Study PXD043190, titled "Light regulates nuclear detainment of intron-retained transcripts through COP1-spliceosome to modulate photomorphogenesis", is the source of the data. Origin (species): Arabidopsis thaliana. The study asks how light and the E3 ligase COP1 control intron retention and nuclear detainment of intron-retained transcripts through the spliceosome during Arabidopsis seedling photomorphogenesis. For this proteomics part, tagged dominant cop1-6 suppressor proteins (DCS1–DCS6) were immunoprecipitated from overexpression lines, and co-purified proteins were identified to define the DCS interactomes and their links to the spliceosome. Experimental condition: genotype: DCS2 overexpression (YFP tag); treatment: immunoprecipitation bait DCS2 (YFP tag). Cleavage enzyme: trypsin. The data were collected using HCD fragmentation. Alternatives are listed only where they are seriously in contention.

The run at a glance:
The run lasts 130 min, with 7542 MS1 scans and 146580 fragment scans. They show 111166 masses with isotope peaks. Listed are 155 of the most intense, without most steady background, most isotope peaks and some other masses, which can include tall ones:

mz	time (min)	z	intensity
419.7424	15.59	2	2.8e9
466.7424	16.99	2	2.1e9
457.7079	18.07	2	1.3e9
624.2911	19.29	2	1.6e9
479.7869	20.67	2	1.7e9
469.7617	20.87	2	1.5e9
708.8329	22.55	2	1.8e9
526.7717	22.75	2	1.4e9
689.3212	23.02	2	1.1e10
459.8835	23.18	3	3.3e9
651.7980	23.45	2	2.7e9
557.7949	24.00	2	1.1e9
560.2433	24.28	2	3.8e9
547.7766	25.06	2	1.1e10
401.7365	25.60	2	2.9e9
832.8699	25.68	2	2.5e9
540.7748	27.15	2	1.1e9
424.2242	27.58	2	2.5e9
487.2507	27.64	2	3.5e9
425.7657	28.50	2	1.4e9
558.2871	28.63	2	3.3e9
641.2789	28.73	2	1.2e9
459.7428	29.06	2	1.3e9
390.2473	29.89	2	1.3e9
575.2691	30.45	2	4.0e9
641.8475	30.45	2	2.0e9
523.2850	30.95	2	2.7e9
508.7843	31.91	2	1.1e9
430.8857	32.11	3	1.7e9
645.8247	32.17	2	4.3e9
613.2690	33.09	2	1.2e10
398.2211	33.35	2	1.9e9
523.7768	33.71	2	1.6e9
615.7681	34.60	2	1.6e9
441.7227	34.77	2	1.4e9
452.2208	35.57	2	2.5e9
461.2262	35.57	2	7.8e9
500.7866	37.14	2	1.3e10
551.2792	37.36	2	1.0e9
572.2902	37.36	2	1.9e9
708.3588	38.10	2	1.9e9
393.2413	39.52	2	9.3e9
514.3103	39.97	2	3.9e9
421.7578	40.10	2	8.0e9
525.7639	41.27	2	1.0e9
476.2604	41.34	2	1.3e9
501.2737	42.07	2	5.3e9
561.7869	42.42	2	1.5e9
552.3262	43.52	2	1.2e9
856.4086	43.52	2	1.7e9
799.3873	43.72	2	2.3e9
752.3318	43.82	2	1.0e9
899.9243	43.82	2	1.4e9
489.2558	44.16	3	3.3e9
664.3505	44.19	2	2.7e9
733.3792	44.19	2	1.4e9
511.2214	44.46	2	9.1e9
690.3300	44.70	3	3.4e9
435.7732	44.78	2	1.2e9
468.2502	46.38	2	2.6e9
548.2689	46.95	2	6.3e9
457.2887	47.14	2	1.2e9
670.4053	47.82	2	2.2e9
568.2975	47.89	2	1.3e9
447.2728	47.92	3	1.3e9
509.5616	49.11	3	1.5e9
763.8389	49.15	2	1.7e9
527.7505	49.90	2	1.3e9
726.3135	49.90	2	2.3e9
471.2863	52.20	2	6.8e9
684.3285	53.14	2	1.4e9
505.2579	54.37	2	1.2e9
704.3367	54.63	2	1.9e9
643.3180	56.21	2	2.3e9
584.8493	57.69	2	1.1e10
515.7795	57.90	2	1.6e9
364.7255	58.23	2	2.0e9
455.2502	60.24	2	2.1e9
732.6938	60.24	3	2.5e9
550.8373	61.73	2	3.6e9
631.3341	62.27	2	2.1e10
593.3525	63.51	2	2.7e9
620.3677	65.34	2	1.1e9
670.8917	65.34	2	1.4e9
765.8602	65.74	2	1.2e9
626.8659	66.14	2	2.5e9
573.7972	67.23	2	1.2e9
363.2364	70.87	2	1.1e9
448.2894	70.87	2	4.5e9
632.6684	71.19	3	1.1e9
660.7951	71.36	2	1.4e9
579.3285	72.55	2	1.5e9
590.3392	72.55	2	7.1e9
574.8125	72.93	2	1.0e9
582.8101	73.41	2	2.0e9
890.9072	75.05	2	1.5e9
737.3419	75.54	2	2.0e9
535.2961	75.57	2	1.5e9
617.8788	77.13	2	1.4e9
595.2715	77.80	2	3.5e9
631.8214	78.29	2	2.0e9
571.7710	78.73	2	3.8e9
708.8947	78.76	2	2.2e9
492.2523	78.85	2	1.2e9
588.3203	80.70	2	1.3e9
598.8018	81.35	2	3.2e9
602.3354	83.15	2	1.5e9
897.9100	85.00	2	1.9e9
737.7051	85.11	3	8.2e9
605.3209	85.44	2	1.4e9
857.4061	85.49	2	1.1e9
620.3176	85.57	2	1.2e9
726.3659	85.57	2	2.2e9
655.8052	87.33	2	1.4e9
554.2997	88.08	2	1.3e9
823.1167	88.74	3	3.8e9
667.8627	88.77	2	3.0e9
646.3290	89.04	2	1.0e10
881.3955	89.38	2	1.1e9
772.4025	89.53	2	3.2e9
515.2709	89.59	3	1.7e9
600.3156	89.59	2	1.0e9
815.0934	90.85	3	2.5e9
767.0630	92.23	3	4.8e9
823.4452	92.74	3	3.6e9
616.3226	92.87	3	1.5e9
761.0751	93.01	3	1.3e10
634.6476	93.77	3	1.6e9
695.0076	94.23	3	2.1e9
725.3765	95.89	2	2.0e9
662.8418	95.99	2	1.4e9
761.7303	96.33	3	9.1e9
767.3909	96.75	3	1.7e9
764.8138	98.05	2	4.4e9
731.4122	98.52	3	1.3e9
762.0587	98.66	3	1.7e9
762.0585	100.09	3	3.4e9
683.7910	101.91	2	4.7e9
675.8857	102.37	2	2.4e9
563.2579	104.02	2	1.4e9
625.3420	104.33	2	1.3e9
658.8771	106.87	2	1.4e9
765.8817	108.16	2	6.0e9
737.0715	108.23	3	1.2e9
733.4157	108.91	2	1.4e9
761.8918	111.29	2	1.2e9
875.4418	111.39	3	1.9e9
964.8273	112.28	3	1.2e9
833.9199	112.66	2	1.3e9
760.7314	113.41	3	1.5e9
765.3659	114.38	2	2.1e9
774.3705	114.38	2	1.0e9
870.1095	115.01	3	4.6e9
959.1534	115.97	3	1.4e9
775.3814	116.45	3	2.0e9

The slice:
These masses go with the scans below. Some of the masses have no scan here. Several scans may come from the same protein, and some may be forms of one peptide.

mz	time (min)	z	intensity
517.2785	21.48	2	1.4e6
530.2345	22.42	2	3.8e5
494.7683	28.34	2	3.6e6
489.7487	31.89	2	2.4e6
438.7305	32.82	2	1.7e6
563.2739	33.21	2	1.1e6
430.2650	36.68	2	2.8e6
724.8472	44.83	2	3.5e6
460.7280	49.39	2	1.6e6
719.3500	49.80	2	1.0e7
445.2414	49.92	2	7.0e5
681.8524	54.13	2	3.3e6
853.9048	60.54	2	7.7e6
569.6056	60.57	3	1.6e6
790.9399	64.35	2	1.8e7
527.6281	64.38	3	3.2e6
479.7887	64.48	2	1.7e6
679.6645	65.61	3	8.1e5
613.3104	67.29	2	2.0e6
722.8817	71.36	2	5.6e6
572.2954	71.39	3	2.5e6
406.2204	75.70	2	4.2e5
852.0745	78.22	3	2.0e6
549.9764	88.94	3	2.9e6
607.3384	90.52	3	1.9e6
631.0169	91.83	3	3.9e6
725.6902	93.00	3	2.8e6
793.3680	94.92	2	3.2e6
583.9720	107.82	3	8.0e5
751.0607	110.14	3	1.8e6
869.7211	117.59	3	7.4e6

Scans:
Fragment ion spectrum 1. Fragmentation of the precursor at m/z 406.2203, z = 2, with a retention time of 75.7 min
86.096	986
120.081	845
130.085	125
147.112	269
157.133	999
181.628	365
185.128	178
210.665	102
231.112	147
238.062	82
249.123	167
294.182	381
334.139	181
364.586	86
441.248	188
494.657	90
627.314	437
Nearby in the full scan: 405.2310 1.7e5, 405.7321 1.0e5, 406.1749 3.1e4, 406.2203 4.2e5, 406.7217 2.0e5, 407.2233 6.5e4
Best candidate: AIADFFK (confidence 90%)
Fragment ions: immonium L/I at 86.096; immonium F at 120.081; y1-NH3 at 130.085; y1 at 147.112; a2 at 157.133; b2 at 185.128; y2 at 294.182; internal-ADF at 334.139; y3 at 441.248; y5 at 627.314

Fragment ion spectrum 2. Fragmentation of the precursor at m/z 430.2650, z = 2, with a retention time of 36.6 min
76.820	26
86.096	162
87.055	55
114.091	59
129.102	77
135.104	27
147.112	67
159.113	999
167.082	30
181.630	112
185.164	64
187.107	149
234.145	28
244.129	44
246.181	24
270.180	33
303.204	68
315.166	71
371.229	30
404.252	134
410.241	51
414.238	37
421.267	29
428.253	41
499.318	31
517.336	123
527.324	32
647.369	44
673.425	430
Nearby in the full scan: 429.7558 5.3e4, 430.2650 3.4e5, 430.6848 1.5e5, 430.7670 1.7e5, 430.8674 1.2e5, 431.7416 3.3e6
Best candidate: SVGVITGVK (confidence 99%)
Fragment ions: immonium L/I at 86.096; y1-H2O at 129.102; y1 at 147.112; a2 at 159.113; b2 at 187.107; b3 at 244.129; y2 at 246.181; internal-GVI at 270.180; y3 at 303.204; internal-GVIT at 371.229; y4 at 404.252; prec-H2O²⁺ at 421.267; y5-H2O at 499.318; y5 at 517.336; y7 at 673.425

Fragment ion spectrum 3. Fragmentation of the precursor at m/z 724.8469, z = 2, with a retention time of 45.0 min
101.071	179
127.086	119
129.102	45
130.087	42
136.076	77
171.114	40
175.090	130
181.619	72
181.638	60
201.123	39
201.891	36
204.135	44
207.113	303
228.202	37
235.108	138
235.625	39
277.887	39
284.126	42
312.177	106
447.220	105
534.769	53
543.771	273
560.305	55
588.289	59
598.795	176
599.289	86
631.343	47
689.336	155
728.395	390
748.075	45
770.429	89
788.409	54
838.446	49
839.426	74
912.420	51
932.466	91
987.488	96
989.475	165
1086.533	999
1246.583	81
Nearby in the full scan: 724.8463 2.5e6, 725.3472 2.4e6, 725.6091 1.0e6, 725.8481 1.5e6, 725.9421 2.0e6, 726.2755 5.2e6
Best candidate: SFQPGGSVTFEHR (confidence 99%)
Fragment ions: immonium Q at 101.071; internal-VT at 201.123; a2 at 207.113; b2 at 235.108; y2 at 312.177; y10-H2O²⁺ at 534.769; y10²⁺ at 543.771; y4 at 588.289; y11-H2O²⁺ at 598.795; y11-NH3²⁺ at 599.289; y5 at 689.336; y6 at 788.409; y8 at 932.466; y9 at 989.475; y10 at 1086.533

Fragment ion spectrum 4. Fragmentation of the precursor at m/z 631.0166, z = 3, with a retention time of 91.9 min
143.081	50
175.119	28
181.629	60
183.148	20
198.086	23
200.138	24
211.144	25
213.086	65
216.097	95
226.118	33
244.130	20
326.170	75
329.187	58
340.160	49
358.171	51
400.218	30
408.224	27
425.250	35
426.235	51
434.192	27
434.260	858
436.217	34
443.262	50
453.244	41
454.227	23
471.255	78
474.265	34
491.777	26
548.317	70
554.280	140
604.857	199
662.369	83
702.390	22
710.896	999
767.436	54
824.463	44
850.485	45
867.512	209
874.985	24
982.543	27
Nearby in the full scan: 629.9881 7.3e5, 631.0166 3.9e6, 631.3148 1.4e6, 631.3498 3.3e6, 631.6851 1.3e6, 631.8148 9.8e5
Best candidate: AATNLPDILDPALTRPGR (confidence 99%)
Fragment ions: b2 at 143.081; y1 at 175.119; internal-LP-CO at 183.148; internal-TN-H2O at 198.086; internal-LP at 211.144; internal-PD at 213.086; internal-TN at 216.097; b3-H2O at 226.118; b3 at 244.130; internal-LPD at 326.170; y3 at 329.187; b4-H2O at 340.160; b4 at 358.171; internal-ATNL at 400.218; y8-H2O²⁺ at 425.250; internal-TNLP at 426.235; y8²⁺ at 434.260; a5 at 443.262; b5-H2O at 453.244; b5-NH3 at 454.227; b5 at 471.255; y9²⁺ at 491.777; y10²⁺ at 548.317; internal-PDILD at 554.280; y11²⁺ at 604.857; y12²⁺ at 662.369; y13-NH3²⁺ at 702.390; y13²⁺ at 710.896; y14²⁺ at 767.436; y15²⁺ at 824.463; y8-NH3 at 850.485; y8 at 867.512; y16²⁺ at 874.985; y9 at 982.543

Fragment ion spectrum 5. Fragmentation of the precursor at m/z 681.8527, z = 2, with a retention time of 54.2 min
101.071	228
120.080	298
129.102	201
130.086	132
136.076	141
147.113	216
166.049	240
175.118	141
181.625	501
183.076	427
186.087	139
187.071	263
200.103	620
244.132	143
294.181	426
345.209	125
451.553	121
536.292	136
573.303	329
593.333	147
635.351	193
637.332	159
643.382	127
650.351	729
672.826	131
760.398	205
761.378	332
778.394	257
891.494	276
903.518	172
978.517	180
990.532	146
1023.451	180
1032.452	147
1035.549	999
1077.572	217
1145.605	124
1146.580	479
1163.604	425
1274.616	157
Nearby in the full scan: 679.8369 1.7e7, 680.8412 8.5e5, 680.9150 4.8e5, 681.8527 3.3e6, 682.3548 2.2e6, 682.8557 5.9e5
Best candidate: AQQGSLQGGLEFK (confidence 99%)
Fragment ions: immonium Q at 101.071; immonium F at 120.080; y1-H2O at 129.102; y1-NH3 at 130.086; y1 at 147.113; b2-NH3 at 183.076; internal-QG at 186.087; b2 at 200.103; y2 at 294.181; y11-H2O²⁺ at 573.303; y5 at 593.333; y12-H2O²⁺ at 637.332; y6 at 650.351; y7-H2O at 760.398; y7-NH3 at 761.378; y8 at 891.494; y9 at 978.517; y10 at 1035.549; y11-H2O at 1145.605; y11-NH3 at 1146.580; y11 at 1163.604

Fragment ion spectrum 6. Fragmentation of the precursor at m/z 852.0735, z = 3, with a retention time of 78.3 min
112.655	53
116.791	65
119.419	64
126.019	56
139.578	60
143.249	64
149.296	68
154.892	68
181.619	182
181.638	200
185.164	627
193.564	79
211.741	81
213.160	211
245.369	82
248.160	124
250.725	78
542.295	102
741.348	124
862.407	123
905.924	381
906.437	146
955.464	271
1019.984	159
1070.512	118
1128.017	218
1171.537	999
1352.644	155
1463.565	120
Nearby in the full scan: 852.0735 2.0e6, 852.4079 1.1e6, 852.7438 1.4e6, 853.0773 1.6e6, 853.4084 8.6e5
Best candidate: LVSDTEVSELETNDRFVGGEETK (confidence 90%)
Fragment ions: a2 at 185.164; b2 at 213.160; y2 at 248.160; y13²⁺ at 741.348; y15²⁺ at 862.407; y16²⁺ at 905.924; y17²⁺ at 955.464; y18²⁺ at 1019.984; y19²⁺ at 1070.512; y20²⁺ at 1128.017; y21²⁺ at 1171.537; y12 at 1352.644

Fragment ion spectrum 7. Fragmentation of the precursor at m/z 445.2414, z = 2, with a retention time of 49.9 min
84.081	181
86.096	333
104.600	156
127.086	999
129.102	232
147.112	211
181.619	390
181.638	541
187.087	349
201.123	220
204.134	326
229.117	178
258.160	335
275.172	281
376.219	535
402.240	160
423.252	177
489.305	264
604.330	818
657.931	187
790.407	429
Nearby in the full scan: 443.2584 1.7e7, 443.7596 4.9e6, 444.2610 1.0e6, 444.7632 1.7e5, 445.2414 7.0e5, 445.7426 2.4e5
Best candidate: VWDLTAGK (confidence 99%)
Fragment ions: immonium K-NH3 at 84.081; immonium L/I at 86.096; y1-H2O at 129.102; y1 at 147.112; internal-DL-CO at 201.123; y2 at 204.134; internal-DL at 229.117; a2 at 258.160; y3 at 275.172; y4 at 376.219; y5 at 489.305; y6 at 604.330; y7 at 790.407

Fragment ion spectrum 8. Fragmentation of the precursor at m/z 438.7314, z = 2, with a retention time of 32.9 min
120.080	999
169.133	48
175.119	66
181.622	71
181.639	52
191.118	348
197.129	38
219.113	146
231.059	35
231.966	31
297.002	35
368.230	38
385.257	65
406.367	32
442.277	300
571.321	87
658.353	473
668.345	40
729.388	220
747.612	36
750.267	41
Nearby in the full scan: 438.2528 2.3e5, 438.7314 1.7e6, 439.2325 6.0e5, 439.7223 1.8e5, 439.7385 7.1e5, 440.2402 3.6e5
Best candidate: FASEGPLR (confidence 99%)
Fragment ions: immonium F at 120.080; y1 at 175.119; a2 at 191.118; b2 at 219.113; y3-NH3 at 368.230; y3 at 385.257; y4 at 442.277; y5 at 571.321; y6 at 658.353; y7 at 729.388

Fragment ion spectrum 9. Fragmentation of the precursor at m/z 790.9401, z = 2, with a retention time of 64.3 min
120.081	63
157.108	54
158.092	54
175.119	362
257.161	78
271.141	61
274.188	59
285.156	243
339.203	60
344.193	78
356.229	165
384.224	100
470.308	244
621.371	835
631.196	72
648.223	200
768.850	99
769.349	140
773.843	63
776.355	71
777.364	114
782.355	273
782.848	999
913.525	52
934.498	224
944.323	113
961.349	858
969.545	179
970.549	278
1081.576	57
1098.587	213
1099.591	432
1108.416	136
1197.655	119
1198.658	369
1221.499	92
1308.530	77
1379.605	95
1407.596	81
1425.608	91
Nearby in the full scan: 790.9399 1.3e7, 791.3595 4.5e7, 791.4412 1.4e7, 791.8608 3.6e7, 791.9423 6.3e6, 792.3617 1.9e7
Best candidate: LGNVVEGNTQVPVVR (confidence 99%)
Fragment ions: y1-H2O at 157.108; y1-NH3 at 158.092; y1 at 175.119; a3 at 257.161; internal-GNV at 271.141; y2 at 274.188; b3 at 285.156; y3-NH3 at 356.229; b4 at 384.224; y4 at 470.308; y9 at 969.545; y10-NH3 at 1081.576; y10 at 1098.587; y11 at 1197.655

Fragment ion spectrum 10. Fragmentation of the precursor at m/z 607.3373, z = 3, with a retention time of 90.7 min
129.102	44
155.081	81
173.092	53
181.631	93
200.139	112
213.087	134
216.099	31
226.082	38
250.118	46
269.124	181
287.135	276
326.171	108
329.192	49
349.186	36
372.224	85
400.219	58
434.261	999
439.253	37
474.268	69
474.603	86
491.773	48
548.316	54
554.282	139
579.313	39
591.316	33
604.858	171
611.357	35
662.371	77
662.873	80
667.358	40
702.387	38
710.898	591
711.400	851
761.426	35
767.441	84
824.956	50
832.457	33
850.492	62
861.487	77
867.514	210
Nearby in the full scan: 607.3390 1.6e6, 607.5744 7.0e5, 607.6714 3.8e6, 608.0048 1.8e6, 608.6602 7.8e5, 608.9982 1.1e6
Compared with scan 4, this peptide measures about 71.04 Da lighter. Recurring here: scan 4's y8, y8²⁺, y9²⁺, y10²⁺, y11²⁺, y12²⁺, y13²⁺ and y14²⁺. Moved by the same mass: that scan's b3 to 173.092 (b2 here), b4 to 287.135 (b3 here), b5 to 400.219 (b4 here).
Best candidate: ATNLPDILDPALTRPGR (confidence 99%)
Fragment ions: b2-H2O at 155.081; b2 at 173.092; internal-PD at 213.087; internal-TN at 216.099; b3-H2O at 269.124; b3 at 287.135; internal-LPD at 326.171; y3 at 329.192; a4 at 372.224; b4 at 400.219; y8²⁺ at 434.261; internal-LPDI at 439.253; y9²⁺ at 491.773; y10²⁺ at 548.316; internal-PDILD at 554.282; y11²⁺ at 604.858; y12²⁺ at 662.371; y12²⁺ isotope at 662.873; y13-NH3²⁺ at 702.387; y13²⁺ at 710.898; y13²⁺ isotope at 711.400; y14²⁺ at 767.441; y8-NH3 at 850.492; y8 at 867.514

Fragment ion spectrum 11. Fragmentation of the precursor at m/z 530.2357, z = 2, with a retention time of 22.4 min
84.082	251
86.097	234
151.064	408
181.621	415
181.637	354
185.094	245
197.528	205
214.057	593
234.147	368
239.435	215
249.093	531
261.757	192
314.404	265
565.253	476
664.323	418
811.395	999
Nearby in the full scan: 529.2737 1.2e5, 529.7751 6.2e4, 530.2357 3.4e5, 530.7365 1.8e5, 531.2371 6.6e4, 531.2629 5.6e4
Best candidate: TM[+15.9949]FVSEDSK (confidence 99%)
Fragment ions: immonium K-NH3 at 84.082; b2-CH4SO at 185.094; y2 at 234.147; b2 at 249.093; y5 at 565.253; y6 at 664.323; y7 at 811.395

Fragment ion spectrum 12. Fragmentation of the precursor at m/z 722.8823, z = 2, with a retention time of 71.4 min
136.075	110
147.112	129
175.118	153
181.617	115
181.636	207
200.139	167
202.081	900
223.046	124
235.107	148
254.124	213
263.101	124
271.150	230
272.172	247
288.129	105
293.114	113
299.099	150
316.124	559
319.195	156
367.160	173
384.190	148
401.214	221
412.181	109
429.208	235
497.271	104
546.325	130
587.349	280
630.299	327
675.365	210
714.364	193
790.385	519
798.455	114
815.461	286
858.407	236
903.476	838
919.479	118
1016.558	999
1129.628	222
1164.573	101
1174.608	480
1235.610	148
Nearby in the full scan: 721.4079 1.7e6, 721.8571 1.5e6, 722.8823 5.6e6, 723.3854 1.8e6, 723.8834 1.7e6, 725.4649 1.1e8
Best candidate: SNNILLDENLTAK (confidence 99%)
Fragment ions: y1 at 147.112; y2-H2O at 200.139; b2 at 202.081; a3 at 288.129; b3-NH3 at 299.099; b3 at 316.124; y3 at 319.195; a4 at 401.214; b4-NH3 at 412.181; b4 at 429.208; y5 at 546.325; y6 at 675.365; prec-NH3²⁺ at 714.364; y7 at 790.385; y8 at 903.476; y9 at 1016.558

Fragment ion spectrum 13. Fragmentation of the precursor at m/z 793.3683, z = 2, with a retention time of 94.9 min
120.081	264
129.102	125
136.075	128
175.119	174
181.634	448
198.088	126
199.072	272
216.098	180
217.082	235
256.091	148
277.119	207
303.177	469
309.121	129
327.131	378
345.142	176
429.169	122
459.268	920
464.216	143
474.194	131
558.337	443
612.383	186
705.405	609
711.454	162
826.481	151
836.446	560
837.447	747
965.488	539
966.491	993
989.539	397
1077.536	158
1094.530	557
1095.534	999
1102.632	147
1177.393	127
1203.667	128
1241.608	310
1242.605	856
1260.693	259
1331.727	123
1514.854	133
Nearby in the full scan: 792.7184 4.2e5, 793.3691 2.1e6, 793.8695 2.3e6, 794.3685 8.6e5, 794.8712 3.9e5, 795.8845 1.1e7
Best candidate: AGSEFEEMFVGVGAR (confidence 99%)
Fragment ions: immonium F at 120.081; y1 at 175.119; b3-H2O at 198.088; internal-SE-H2O at 199.072; b3 at 216.098; internal-SE at 217.082; internal-EF at 277.119; y3 at 303.177; b4-H2O at 327.131; b4 at 345.142; y5 at 459.268; b5-H2O at 474.194; y6 at 558.337; y7 at 705.405; y8 at 836.446; y9 at 965.488; y10 at 1094.530; y11 at 1241.608

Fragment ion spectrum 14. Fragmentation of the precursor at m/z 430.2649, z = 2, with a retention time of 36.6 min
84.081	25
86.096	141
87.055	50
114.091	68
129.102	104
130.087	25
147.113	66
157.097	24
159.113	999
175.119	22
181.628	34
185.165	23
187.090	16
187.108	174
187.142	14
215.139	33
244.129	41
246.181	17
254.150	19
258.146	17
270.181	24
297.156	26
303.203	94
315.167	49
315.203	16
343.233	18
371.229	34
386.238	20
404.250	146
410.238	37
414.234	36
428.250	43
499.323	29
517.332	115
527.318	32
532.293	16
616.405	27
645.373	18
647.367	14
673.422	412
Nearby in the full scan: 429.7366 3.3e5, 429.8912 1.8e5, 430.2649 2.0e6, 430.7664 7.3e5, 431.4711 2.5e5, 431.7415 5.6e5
Same precursor as scan 2 and at about the same time. The peaks in common include scan 2's b2, b3, y1, y2, y3, y4, y5 and y7.
Best candidate: SVGVITGVK (confidence 99%)
Fragment ions: immonium K-NH3 at 84.081; immonium L/I at 86.096; y1-H2O at 129.102; y1-NH3 at 130.087; y1 at 147.113; internal-VG at 157.097; a2 at 159.113; b2 at 187.108; internal-IT-CO at 187.142; internal-IT at 215.139; b3 at 244.129; y2 at 246.181; internal-TGV at 258.146; internal-GVI at 270.181; y3 at 303.203; internal-GVIT at 371.229; y4-H2O at 386.238; y4 at 404.250; y5-H2O at 499.323; y5 at 517.332; y6 at 616.405; y7 at 673.422

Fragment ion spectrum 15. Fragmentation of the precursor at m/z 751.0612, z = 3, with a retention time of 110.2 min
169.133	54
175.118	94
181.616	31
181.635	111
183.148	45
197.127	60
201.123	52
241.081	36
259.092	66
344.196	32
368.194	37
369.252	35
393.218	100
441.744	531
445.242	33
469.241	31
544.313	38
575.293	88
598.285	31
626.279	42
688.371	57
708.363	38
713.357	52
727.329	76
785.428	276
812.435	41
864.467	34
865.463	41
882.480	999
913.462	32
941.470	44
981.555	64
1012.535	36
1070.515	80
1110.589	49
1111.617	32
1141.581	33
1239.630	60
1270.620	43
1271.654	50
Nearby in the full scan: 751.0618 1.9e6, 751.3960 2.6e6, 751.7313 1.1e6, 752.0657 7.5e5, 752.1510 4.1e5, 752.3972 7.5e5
Best candidate: LSPVFTGGPGVEEVPPIWVDR (confidence 99%)
Fragment ions: internal-PV-CO at 169.133; y1 at 175.118; internal-PV at 197.127; b2 at 201.123; internal-EE-H2O at 241.081; internal-EE at 259.092; internal-PVF at 344.196; y6²⁺ at 393.218; y7²⁺ at 441.744; internal-PVFT at 445.242; b5 at 544.313; y4 at 575.293; y5 at 688.371; y6 at 785.428; y7-H2O at 864.467; y7-NH3 at 865.463; y7 at 882.480; b10 at 913.462; y8 at 981.555; b11 at 1012.535; y9 at 1110.589; b12 at 1141.581; y10 at 1239.630; b13 at 1270.620

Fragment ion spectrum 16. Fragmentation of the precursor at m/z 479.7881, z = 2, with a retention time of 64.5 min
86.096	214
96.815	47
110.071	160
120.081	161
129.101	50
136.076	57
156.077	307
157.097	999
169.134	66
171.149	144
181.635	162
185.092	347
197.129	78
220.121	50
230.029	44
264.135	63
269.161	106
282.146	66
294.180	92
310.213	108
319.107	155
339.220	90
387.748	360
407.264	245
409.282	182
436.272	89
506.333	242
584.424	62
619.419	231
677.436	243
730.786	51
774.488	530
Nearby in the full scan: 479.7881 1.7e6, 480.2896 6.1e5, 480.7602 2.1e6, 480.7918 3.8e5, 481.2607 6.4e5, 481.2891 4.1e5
Best candidate: SPPPVLVLH (confidence 99%)
Fragment ions: immonium L/I at 86.096; immonium H at 110.071; y1 at 156.077; a2 at 157.097; internal-PV-CO at 169.134; b2 at 185.092; internal-PV at 197.129; b3-H2O at 264.135; y2 at 269.161; b3 at 282.146; internal-PPV at 294.180; internal-PVL at 310.213; y6²⁺ at 339.220; y7²⁺ at 387.748; internal-PPVL at 407.264; internal-PVLV at 409.282; y8²⁺ at 436.272; internal-PPVLV at 506.333; internal-PPVLVL at 619.419; y6 at 677.436; y7 at 774.488

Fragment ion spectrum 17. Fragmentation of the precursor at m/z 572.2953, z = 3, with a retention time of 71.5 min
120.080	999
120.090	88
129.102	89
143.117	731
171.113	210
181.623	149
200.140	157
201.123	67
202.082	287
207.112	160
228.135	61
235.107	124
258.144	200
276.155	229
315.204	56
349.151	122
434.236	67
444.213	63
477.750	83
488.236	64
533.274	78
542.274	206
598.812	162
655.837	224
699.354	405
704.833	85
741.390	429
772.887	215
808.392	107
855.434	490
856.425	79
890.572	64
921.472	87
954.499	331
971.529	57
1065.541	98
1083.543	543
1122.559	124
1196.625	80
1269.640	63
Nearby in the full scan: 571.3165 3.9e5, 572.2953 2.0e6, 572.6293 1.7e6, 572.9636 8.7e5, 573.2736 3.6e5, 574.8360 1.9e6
Best candidate: GLFSNIEVNPRPDEK (confidence 99%)
Fragment ions: immonium F at 120.080; y1-H2O at 129.102; a2 at 143.117; b2 at 171.113; internal-NI-CO at 200.140; internal-SN at 202.082; internal-FS-CO at 207.112; internal-NI at 228.135; internal-FS at 235.107; y2-H2O at 258.144; y2 at 276.155; internal-FSN at 349.151; y8²⁺ at 477.750; y4 at 488.236; y9-H2O²⁺ at 533.274; y9²⁺ at 542.274; y10²⁺ at 598.812; y11²⁺ at 655.837; y12²⁺ at 699.354; y6 at 741.390; y13²⁺ at 772.887; y7 at 855.434; y8 at 954.499; y9 at 1083.543; y10 at 1196.625

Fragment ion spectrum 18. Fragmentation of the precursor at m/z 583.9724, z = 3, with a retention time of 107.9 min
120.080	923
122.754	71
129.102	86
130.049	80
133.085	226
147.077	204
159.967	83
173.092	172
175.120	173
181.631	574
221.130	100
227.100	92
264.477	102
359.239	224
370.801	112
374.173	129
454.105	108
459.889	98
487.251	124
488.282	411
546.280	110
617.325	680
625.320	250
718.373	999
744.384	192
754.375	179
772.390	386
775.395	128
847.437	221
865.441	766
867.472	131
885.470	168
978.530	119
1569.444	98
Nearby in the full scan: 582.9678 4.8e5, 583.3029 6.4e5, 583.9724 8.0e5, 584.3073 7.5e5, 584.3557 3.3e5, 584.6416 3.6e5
Best candidate: LPTSPEFLFTEEALR (confidence 99%)
Fragment ions: immonium F at 120.080; y1 at 175.120; y3 at 359.239; internal-PEF at 374.173; y4 at 488.282; y14³⁺ at 546.280; y5 at 617.325; b6 at 625.320; y6 at 718.373; b7-H2O at 754.375; b7 at 772.390; y7-H2O at 847.437; y7 at 865.441; b8 at 885.470; y8 at 978.530

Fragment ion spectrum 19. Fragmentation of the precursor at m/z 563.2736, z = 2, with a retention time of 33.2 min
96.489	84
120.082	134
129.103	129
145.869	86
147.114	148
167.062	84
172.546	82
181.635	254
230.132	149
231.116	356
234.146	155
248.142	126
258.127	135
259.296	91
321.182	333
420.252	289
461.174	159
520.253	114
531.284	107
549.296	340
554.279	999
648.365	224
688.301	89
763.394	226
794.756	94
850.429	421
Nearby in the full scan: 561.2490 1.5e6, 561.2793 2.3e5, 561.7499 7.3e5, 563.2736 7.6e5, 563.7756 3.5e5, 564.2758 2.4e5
Best candidate: QFSDVEVSSK (confidence 99%)
Fragment ions: immonium F at 120.082; y1-H2O at 129.103; y1 at 147.114; y2 at 234.146; a2 at 248.142; b2-H2O at 258.127; y3 at 321.182; y4 at 420.252; b4-NH3 at 461.174; y5-H2O at 531.284; y5 at 549.296; prec-H2O²⁺ at 554.279; y6 at 648.365; b6-H2O at 688.301; y7 at 763.394; y8 at 850.429

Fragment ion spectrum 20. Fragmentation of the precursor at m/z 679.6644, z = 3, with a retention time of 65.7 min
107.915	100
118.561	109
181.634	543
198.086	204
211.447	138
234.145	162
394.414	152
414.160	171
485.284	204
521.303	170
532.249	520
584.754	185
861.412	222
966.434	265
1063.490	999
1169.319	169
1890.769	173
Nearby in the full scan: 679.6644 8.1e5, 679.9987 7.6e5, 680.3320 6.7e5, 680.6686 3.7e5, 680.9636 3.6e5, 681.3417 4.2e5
Best candidate: GSALGM[+15.9949]VTQLPSNDETSVSK (confidence 90%)
Fragment ions: b3-H2O at 198.086; y2 at 234.145; internal-PSND at 414.160; y10²⁺ at 532.249; b9 at 861.412; y9 at 966.434; y10 at 1063.490

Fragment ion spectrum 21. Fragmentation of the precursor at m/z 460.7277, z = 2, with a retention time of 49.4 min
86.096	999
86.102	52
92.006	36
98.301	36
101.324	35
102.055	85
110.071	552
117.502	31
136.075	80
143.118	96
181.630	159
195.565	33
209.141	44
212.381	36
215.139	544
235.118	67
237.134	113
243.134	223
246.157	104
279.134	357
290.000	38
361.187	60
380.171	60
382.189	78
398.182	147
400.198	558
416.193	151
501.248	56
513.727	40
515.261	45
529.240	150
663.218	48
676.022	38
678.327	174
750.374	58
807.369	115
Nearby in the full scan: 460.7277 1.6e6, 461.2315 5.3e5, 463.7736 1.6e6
Best candidate: LEYVHPY (confidence 99%)
Fragment ions: immonium L/I at 86.096; immonium E at 102.055; immonium H at 110.071; immonium Y at 136.075; internal-VH-CO at 209.141; a2 at 215.139; internal-HP at 235.118; internal-VH at 237.134; b2 at 243.134; y2 at 279.134; b6-H2O²⁺ at 361.187; y3-H2O at 398.182; internal-YVH at 400.198; y3 at 416.193; y4 at 515.261; internal-EYVH at 529.240; y5 at 678.327; y6 at 807.369

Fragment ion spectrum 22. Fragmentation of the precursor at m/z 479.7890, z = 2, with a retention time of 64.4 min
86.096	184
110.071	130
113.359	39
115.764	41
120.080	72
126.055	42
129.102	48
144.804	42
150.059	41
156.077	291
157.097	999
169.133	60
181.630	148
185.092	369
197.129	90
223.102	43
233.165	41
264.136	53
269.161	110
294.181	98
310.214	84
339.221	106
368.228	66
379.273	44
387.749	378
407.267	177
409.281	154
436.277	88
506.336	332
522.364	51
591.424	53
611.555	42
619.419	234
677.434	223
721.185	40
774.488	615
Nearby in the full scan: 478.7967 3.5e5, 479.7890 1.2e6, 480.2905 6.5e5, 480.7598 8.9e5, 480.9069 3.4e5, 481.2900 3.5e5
The same precursor as scan 16 and at about the same time. Shared peaks include scan 16's b2, y1, y2, y6, y6²⁺, y7, y7²⁺ and y8²⁺.
Best candidate: SPPPVLVLH (confidence 99%)
Fragment ions: immonium L/I at 86.096; immonium H at 110.071; y1 at 156.077; a2 at 157.097; internal-PV-CO at 169.133; b2 at 185.092; internal-PV at 197.129; b3-H2O at 264.136; y2 at 269.161; internal-PPV at 294.181; internal-PVL at 310.214; y6²⁺ at 339.221; y3 at 368.228; y7²⁺ at 387.749; internal-PPVL at 407.267; internal-PVLV at 409.281; y8²⁺ at 436.277; internal-PPVLV at 506.336; internal-PVLVL at 522.364; internal-PPVLVL at 619.419; y6 at 677.434; y7 at 774.488

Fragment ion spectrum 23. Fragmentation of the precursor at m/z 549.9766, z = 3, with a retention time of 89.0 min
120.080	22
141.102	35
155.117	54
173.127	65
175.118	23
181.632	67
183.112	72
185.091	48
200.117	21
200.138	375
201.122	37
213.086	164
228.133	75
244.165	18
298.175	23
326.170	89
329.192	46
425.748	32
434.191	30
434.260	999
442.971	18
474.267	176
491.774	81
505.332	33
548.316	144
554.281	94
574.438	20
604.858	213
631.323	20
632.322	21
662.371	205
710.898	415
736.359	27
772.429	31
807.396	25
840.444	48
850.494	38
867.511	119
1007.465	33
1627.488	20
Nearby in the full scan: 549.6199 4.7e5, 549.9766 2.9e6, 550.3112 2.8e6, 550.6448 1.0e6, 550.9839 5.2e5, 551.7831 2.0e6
Against scan 10, this peptide measures about 172.08 Da lighter. Recurring here: scan 10's y3, y8, y8²⁺, y9²⁺, y10²⁺, y11²⁺, y12²⁺ and y13²⁺. Moved by the same mass: that scan's b4 to 228.133 (b2 here).
Best candidate: NLPDILDPALTRPGR (confidence 99%)
Fragment ions: y1 at 175.118; internal-PD-CO at 185.091; a2 at 200.138; internal-PD at 213.086; b2 at 228.133; internal-LPD at 326.170; y3 at 329.192; y8-NH3²⁺ at 425.748; y8²⁺ at 434.260; y13³⁺ at 474.267; y9²⁺ at 491.774; y10²⁺ at 548.316; internal-PDILD at 554.281; y11²⁺ at 604.858; y12²⁺ at 662.371; y13²⁺ at 710.898; y8-NH3 at 850.494; y8 at 867.511

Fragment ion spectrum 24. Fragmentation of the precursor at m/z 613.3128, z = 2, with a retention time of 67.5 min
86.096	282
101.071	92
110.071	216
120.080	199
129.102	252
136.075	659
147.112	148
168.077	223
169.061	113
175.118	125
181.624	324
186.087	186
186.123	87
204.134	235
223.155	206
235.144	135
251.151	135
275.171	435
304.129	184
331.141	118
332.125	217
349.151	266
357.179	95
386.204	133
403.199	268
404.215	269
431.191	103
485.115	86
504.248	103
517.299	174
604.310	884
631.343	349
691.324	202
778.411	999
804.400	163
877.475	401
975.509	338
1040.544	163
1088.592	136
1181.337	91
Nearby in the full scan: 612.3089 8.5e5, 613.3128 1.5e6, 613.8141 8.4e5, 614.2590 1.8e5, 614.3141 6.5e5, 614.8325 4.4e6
Best candidate: QGYVFNIEAGK (confidence 99%)
Fragment ions: immonium L/I at 86.096; a1 at 101.071; immonium F at 120.080; y1-H2O at 129.102; immonium Y at 136.075; y1 at 147.112; b2-H2O at 168.077; b2-NH3 at 169.061; b2 at 186.087; y2-H2O at 186.123; y2 at 204.134; y3 at 275.171; b3-H2O at 331.141; b3-NH3 at 332.125; b3 at 349.151; internal-NIE at 357.179; y4-H2O at 386.204; y4 at 404.215; b4-NH3 at 431.191; internal-FNIE at 504.248; y5 at 517.299; prec-H2O²⁺ at 604.310; y6 at 631.343; b6-H2O at 691.324; y7 at 778.411; b7-H2O at 804.400; y8 at 877.475; y9 at 1040.544

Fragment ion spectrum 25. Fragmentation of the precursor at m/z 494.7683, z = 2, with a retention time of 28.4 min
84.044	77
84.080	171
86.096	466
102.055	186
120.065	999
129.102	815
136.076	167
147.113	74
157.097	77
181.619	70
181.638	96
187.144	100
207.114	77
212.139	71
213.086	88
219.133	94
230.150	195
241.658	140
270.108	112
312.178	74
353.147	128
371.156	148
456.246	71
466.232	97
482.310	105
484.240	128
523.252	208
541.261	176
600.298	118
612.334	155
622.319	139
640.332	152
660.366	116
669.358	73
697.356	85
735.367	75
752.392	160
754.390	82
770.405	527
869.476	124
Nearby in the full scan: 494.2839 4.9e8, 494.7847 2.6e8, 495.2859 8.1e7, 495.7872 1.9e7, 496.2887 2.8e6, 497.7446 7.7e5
Best candidate: TKPDGTLGVT (confidence 75%); else other (confidence 25%)
Fragment ions: immonium K-NH3 at 84.080; immonium L/I at 86.096; y1-H2O at 102.055; y1 at 120.065; internal-GV-CO at 129.102; internal-GV at 157.097; b2-H2O at 212.139; internal-PD at 213.086; y2 at 219.133; b2 at 230.150; internal-PDG at 270.108; internal-PDGT at 371.156; internal-PDGTL at 484.240; internal-PDGTLG at 541.261; b6 at 600.298; b8-H2O at 752.392; b8 at 770.405; b9 at 869.476

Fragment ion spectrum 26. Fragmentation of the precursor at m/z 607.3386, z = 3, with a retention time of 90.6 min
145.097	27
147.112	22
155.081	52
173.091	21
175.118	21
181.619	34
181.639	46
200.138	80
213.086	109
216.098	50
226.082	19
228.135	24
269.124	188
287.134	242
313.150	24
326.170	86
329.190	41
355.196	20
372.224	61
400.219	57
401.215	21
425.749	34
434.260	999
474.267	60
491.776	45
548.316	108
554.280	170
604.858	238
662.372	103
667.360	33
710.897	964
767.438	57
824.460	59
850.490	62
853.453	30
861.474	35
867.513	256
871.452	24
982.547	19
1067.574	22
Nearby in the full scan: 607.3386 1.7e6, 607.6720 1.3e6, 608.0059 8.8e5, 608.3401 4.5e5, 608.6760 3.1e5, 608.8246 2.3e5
Same precursor as scan 10 and at about the same time. Recurring here: that scan's y8, y8²⁺, y9²⁺, y10²⁺, y11²⁺, y12²⁺, y13²⁺ and y14²⁺.
Best candidate: ATNLPDILDPALTRPGR (confidence 99%)
Fragment ions: a2 at 145.097; b2-H2O at 155.081; b2 at 173.091; y1 at 175.118; internal-NL-CO at 200.138; internal-PD at 213.086; internal-TN at 216.098; internal-NL at 228.135; b3-H2O at 269.124; b3 at 287.134; internal-LPD at 326.170; y3 at 329.190; a4 at 372.224; b4 at 400.219; y8-NH3²⁺ at 425.749; y8²⁺ at 434.260; y9²⁺ at 491.776; y10²⁺ at 548.316; internal-PDILD at 554.280; y11²⁺ at 604.858; y12²⁺ at 662.372; y13²⁺ at 710.897; y14²⁺ at 767.438; y15²⁺ at 824.460; y8-NH3 at 850.490; y8 at 867.513; y9 at 982.547

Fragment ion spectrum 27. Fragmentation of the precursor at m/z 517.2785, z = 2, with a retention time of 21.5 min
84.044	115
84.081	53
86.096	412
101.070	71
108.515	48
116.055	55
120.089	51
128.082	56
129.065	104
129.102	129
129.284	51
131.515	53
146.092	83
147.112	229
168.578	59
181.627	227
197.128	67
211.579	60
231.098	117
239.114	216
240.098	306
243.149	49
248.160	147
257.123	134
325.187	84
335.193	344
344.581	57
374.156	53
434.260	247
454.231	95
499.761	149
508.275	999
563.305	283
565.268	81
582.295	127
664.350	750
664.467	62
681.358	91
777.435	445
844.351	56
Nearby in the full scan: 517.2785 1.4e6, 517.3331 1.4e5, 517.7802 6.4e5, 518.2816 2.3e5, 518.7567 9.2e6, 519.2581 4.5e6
Best candidate: QQITEVSTK (confidence 99%)
Fragment ions: immonium E-H2O at 84.044; immonium K-NH3 at 84.081; immonium L/I at 86.096; a1 at 101.070; y1-H2O at 129.102; y1 at 147.112; internal-TE at 231.098; b2-H2O at 239.114; b2-NH3 at 240.098; y2 at 248.160; b2 at 257.123; y3 at 335.193; y4 at 434.260; b4-NH3 at 454.231; prec-H2O²⁺ at 508.275; y5 at 563.305; y6 at 664.350; b6-H2O at 681.358; y7 at 777.435

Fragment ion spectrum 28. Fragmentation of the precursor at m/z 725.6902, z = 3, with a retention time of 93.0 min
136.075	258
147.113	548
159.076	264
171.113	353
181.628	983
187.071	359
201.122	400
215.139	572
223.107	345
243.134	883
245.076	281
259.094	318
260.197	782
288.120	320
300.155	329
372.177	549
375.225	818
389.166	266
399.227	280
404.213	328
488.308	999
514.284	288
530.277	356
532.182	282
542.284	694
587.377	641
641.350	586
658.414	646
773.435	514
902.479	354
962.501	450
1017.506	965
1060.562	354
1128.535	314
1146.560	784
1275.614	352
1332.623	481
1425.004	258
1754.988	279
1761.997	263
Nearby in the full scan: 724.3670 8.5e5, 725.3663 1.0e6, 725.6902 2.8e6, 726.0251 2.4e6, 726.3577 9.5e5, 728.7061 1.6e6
Best candidate: LEEVAVTTGEEDEDAVLDLK (confidence 99%)
Fragment ions: y1 at 147.113; internal-TG at 159.076; internal-VA at 171.113; internal-GE at 187.071; internal-VT at 201.122; a2 at 215.139; b2 at 243.134; internal-ED at 245.076; internal-EE at 259.094; y2 at 260.197; internal-TGE at 288.120; internal-EVA at 300.155; b3 at 372.177; y3 at 375.225; internal-TTGE at 389.166; internal-EVAV at 399.227; y4 at 488.308; a5 at 514.284; b5 at 542.284; y5 at 587.377; b6 at 641.350; y6 at 658.414; y7 at 773.435; y8 at 902.479; y9 at 1017.506; y10-H2O at 1128.535; y10 at 1146.560; y12 at 1332.623

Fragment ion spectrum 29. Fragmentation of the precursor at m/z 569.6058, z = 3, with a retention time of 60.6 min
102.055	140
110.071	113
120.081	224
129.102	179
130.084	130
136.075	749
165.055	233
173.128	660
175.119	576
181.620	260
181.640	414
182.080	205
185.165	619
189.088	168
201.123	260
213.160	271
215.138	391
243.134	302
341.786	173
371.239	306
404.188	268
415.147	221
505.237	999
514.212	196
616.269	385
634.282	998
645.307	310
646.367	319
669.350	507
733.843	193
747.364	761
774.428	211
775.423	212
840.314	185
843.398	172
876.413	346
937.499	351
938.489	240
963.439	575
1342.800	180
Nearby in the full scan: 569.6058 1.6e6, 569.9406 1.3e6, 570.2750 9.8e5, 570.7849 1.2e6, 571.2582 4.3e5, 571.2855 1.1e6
Best candidate: LVSDTEVSELETNDR (confidence 99%)
Fragment ions: immonium E at 102.055; y1 at 175.119; a2 at 185.165; b2 at 213.160; internal-EL-CO at 215.138; internal-EL at 243.134; y3 at 404.188; y4 at 505.237; y5-H2O at 616.269; y5 at 634.282; b6 at 645.307; y6 at 747.364; y7 at 876.413; y8 at 963.439

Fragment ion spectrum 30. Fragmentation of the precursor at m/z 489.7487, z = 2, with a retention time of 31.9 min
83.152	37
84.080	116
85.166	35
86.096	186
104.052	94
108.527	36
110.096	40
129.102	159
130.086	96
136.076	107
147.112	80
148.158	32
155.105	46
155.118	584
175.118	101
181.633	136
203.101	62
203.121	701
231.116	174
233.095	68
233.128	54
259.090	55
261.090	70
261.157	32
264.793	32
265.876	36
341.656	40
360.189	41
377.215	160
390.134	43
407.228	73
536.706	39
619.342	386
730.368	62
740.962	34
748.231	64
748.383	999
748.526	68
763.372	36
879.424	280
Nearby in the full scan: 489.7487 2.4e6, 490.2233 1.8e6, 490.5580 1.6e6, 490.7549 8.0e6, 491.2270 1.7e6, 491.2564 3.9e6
Best candidate: VMEEITTR (confidence 99%)
Fragment ions: immonium L/I at 86.096; immonium M at 104.052; y1 at 175.118; internal-TT at 203.101; a2 at 203.121; b2 at 231.116; internal-ME-CO at 233.095; internal-EE at 259.090; internal-ME at 261.090; y3-NH3 at 360.189; y3 at 377.215; internal-MEE at 390.134; y5 at 619.342; y6-H2O at 730.368; y6 at 748.383; y7 at 879.424

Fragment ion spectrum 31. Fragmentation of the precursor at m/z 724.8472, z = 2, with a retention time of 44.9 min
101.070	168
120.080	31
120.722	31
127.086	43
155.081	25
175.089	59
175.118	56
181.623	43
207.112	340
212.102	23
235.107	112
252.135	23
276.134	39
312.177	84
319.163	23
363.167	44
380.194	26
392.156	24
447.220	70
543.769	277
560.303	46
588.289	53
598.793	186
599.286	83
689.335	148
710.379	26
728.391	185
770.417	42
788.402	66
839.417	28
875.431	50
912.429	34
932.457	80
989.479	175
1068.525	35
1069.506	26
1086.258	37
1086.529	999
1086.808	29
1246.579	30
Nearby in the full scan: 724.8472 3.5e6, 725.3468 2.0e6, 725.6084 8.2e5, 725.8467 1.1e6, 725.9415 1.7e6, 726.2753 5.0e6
The same precursor as scan 3 and at about the same time. The peaks in common include scan 3's y2, y4, y5, y6, y8, y9, y10 and y10²⁺.
Best candidate: SFQPGGSVTFEHR (confidence 99%)
Fragment ions: immonium Q at 101.070; immonium F at 120.080; internal-PG-CO at 127.086; internal-PG at 155.081; y1 at 175.118; a2 at 207.112; internal-PGG at 212.102; b2 at 235.107; internal-FQ at 276.134; y2 at 312.177; b3 at 363.167; y10²⁺ at 543.769; y4 at 588.289; y11-H2O²⁺ at 598.793; y11-NH3²⁺ at 599.286; y5 at 689.335; y6 at 788.402; y7 at 875.431; y8 at 932.457; y9 at 989.479; y10-H2O at 1068.525; y10-NH3 at 1069.506; y10 at 1086.529

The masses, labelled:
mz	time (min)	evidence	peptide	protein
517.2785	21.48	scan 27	QQITEVSTK	VPS18
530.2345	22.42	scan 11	TM[+15.9949]FVSEDSK	FTSH11
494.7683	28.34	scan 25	TKPDGTLGVT (uncertain)	TOC75-3, if the peptide is right
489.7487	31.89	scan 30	VMEEITTR	TOC75-3
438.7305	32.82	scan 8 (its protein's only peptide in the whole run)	FASEGPLR	GAPCP2 (rests on one peptide)
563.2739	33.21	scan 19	QFSDVEVSSK	HPCA1
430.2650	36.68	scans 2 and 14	SVGVITGVK	TIM23-2
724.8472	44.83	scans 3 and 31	SFQPGGSVTFEHR	TOC75-3
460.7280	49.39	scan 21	LEYVHPY	TOC75-3
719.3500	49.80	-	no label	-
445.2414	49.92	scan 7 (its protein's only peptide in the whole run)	VWDLTAGK	KTN80.1 (or a close relative) (rests on one peptide)
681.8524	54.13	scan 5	AQQGSLQGGLEFK	HPCA1
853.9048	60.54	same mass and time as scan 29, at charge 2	LVSDTEVSELETNDR	FTSH11
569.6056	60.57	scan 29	LVSDTEVSELETNDR	FTSH11
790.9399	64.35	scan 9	LGNVVEGNTQVPVVR	TOC75-3
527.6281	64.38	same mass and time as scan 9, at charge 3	LGNVVEGNTQVPVVR	TOC75-3
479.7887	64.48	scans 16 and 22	SPPPVLVLH	TOC75-3
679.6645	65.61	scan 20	GSALGM[+15.9949]VTQLPSNDETSVSK	FTSH11
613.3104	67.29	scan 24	QGYVFNIEAGK	TOC75-3
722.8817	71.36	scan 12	SNNILLDENLTAK	HPCA1
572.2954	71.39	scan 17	GLFSNIEVNPRPDEK	TOC75-3
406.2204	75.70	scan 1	AIADFFK	HPCA1
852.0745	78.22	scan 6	LVSDTEVSELETNDRFVGGEETK	FTSH11
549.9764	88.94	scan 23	NLPDILDPALTRPGR	FTSH11
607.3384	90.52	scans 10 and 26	ATNLPDILDPALTRPGR	FTSH11
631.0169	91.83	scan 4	AATNLPDILDPALTRPGR	FTSH11
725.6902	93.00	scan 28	LEEVAVTTGEEDEDAVLDLK	RANBP1A (or a close relative)
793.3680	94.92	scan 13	AGSEFEEMFVGVGAR	FTSH11
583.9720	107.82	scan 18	LPTSPEFLFTEEALR	TIM23-2
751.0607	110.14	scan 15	LSPVFTGGPGVEEVPPIWVDR	TOC75-3
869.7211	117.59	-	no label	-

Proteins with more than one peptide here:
- Scans 1, 5, 12 and 19: 4 peptides of Leucine-rich repeat receptor protein kinase HPCA1 (HPCA1, Q8GZ99). These scans cover residues 466-472, 544-553, 661-673 and 758-770 of its 953 residues.
- Scans 2, 14 and 18: 2 peptides of Mitochondrial import inner membrane translocase subunit TIM23-2 (TIM23-2, Q38820). These scans cover residues 37-51 and 77-85 of its 188 residues.
- Scans 3, 9, 15, 16, 17, 21, 22, 24, 30 and 31: 8 peptides of Protein TOC75-3, chloroplastic (TOC75-3, Q9STE8). These scans cover residues 377-391, 400-410, 420-434, 473-485, 514-520, 542-562, 584-591 and 691-699 of its 818 residues. Scan 25 may belong here too.
- Scans 4, 6, 10, 11, 13, 20, 23, 26 and 29: 8 peptides of ATP-dependent zinc metalloprotease FTSH 11, chloroplastic/mitochondrial (FTSH11, Q9FGM0). These scans cover residues 91-113, 427-441, 501-518, 606-614 and 646-665 of its 806 residues.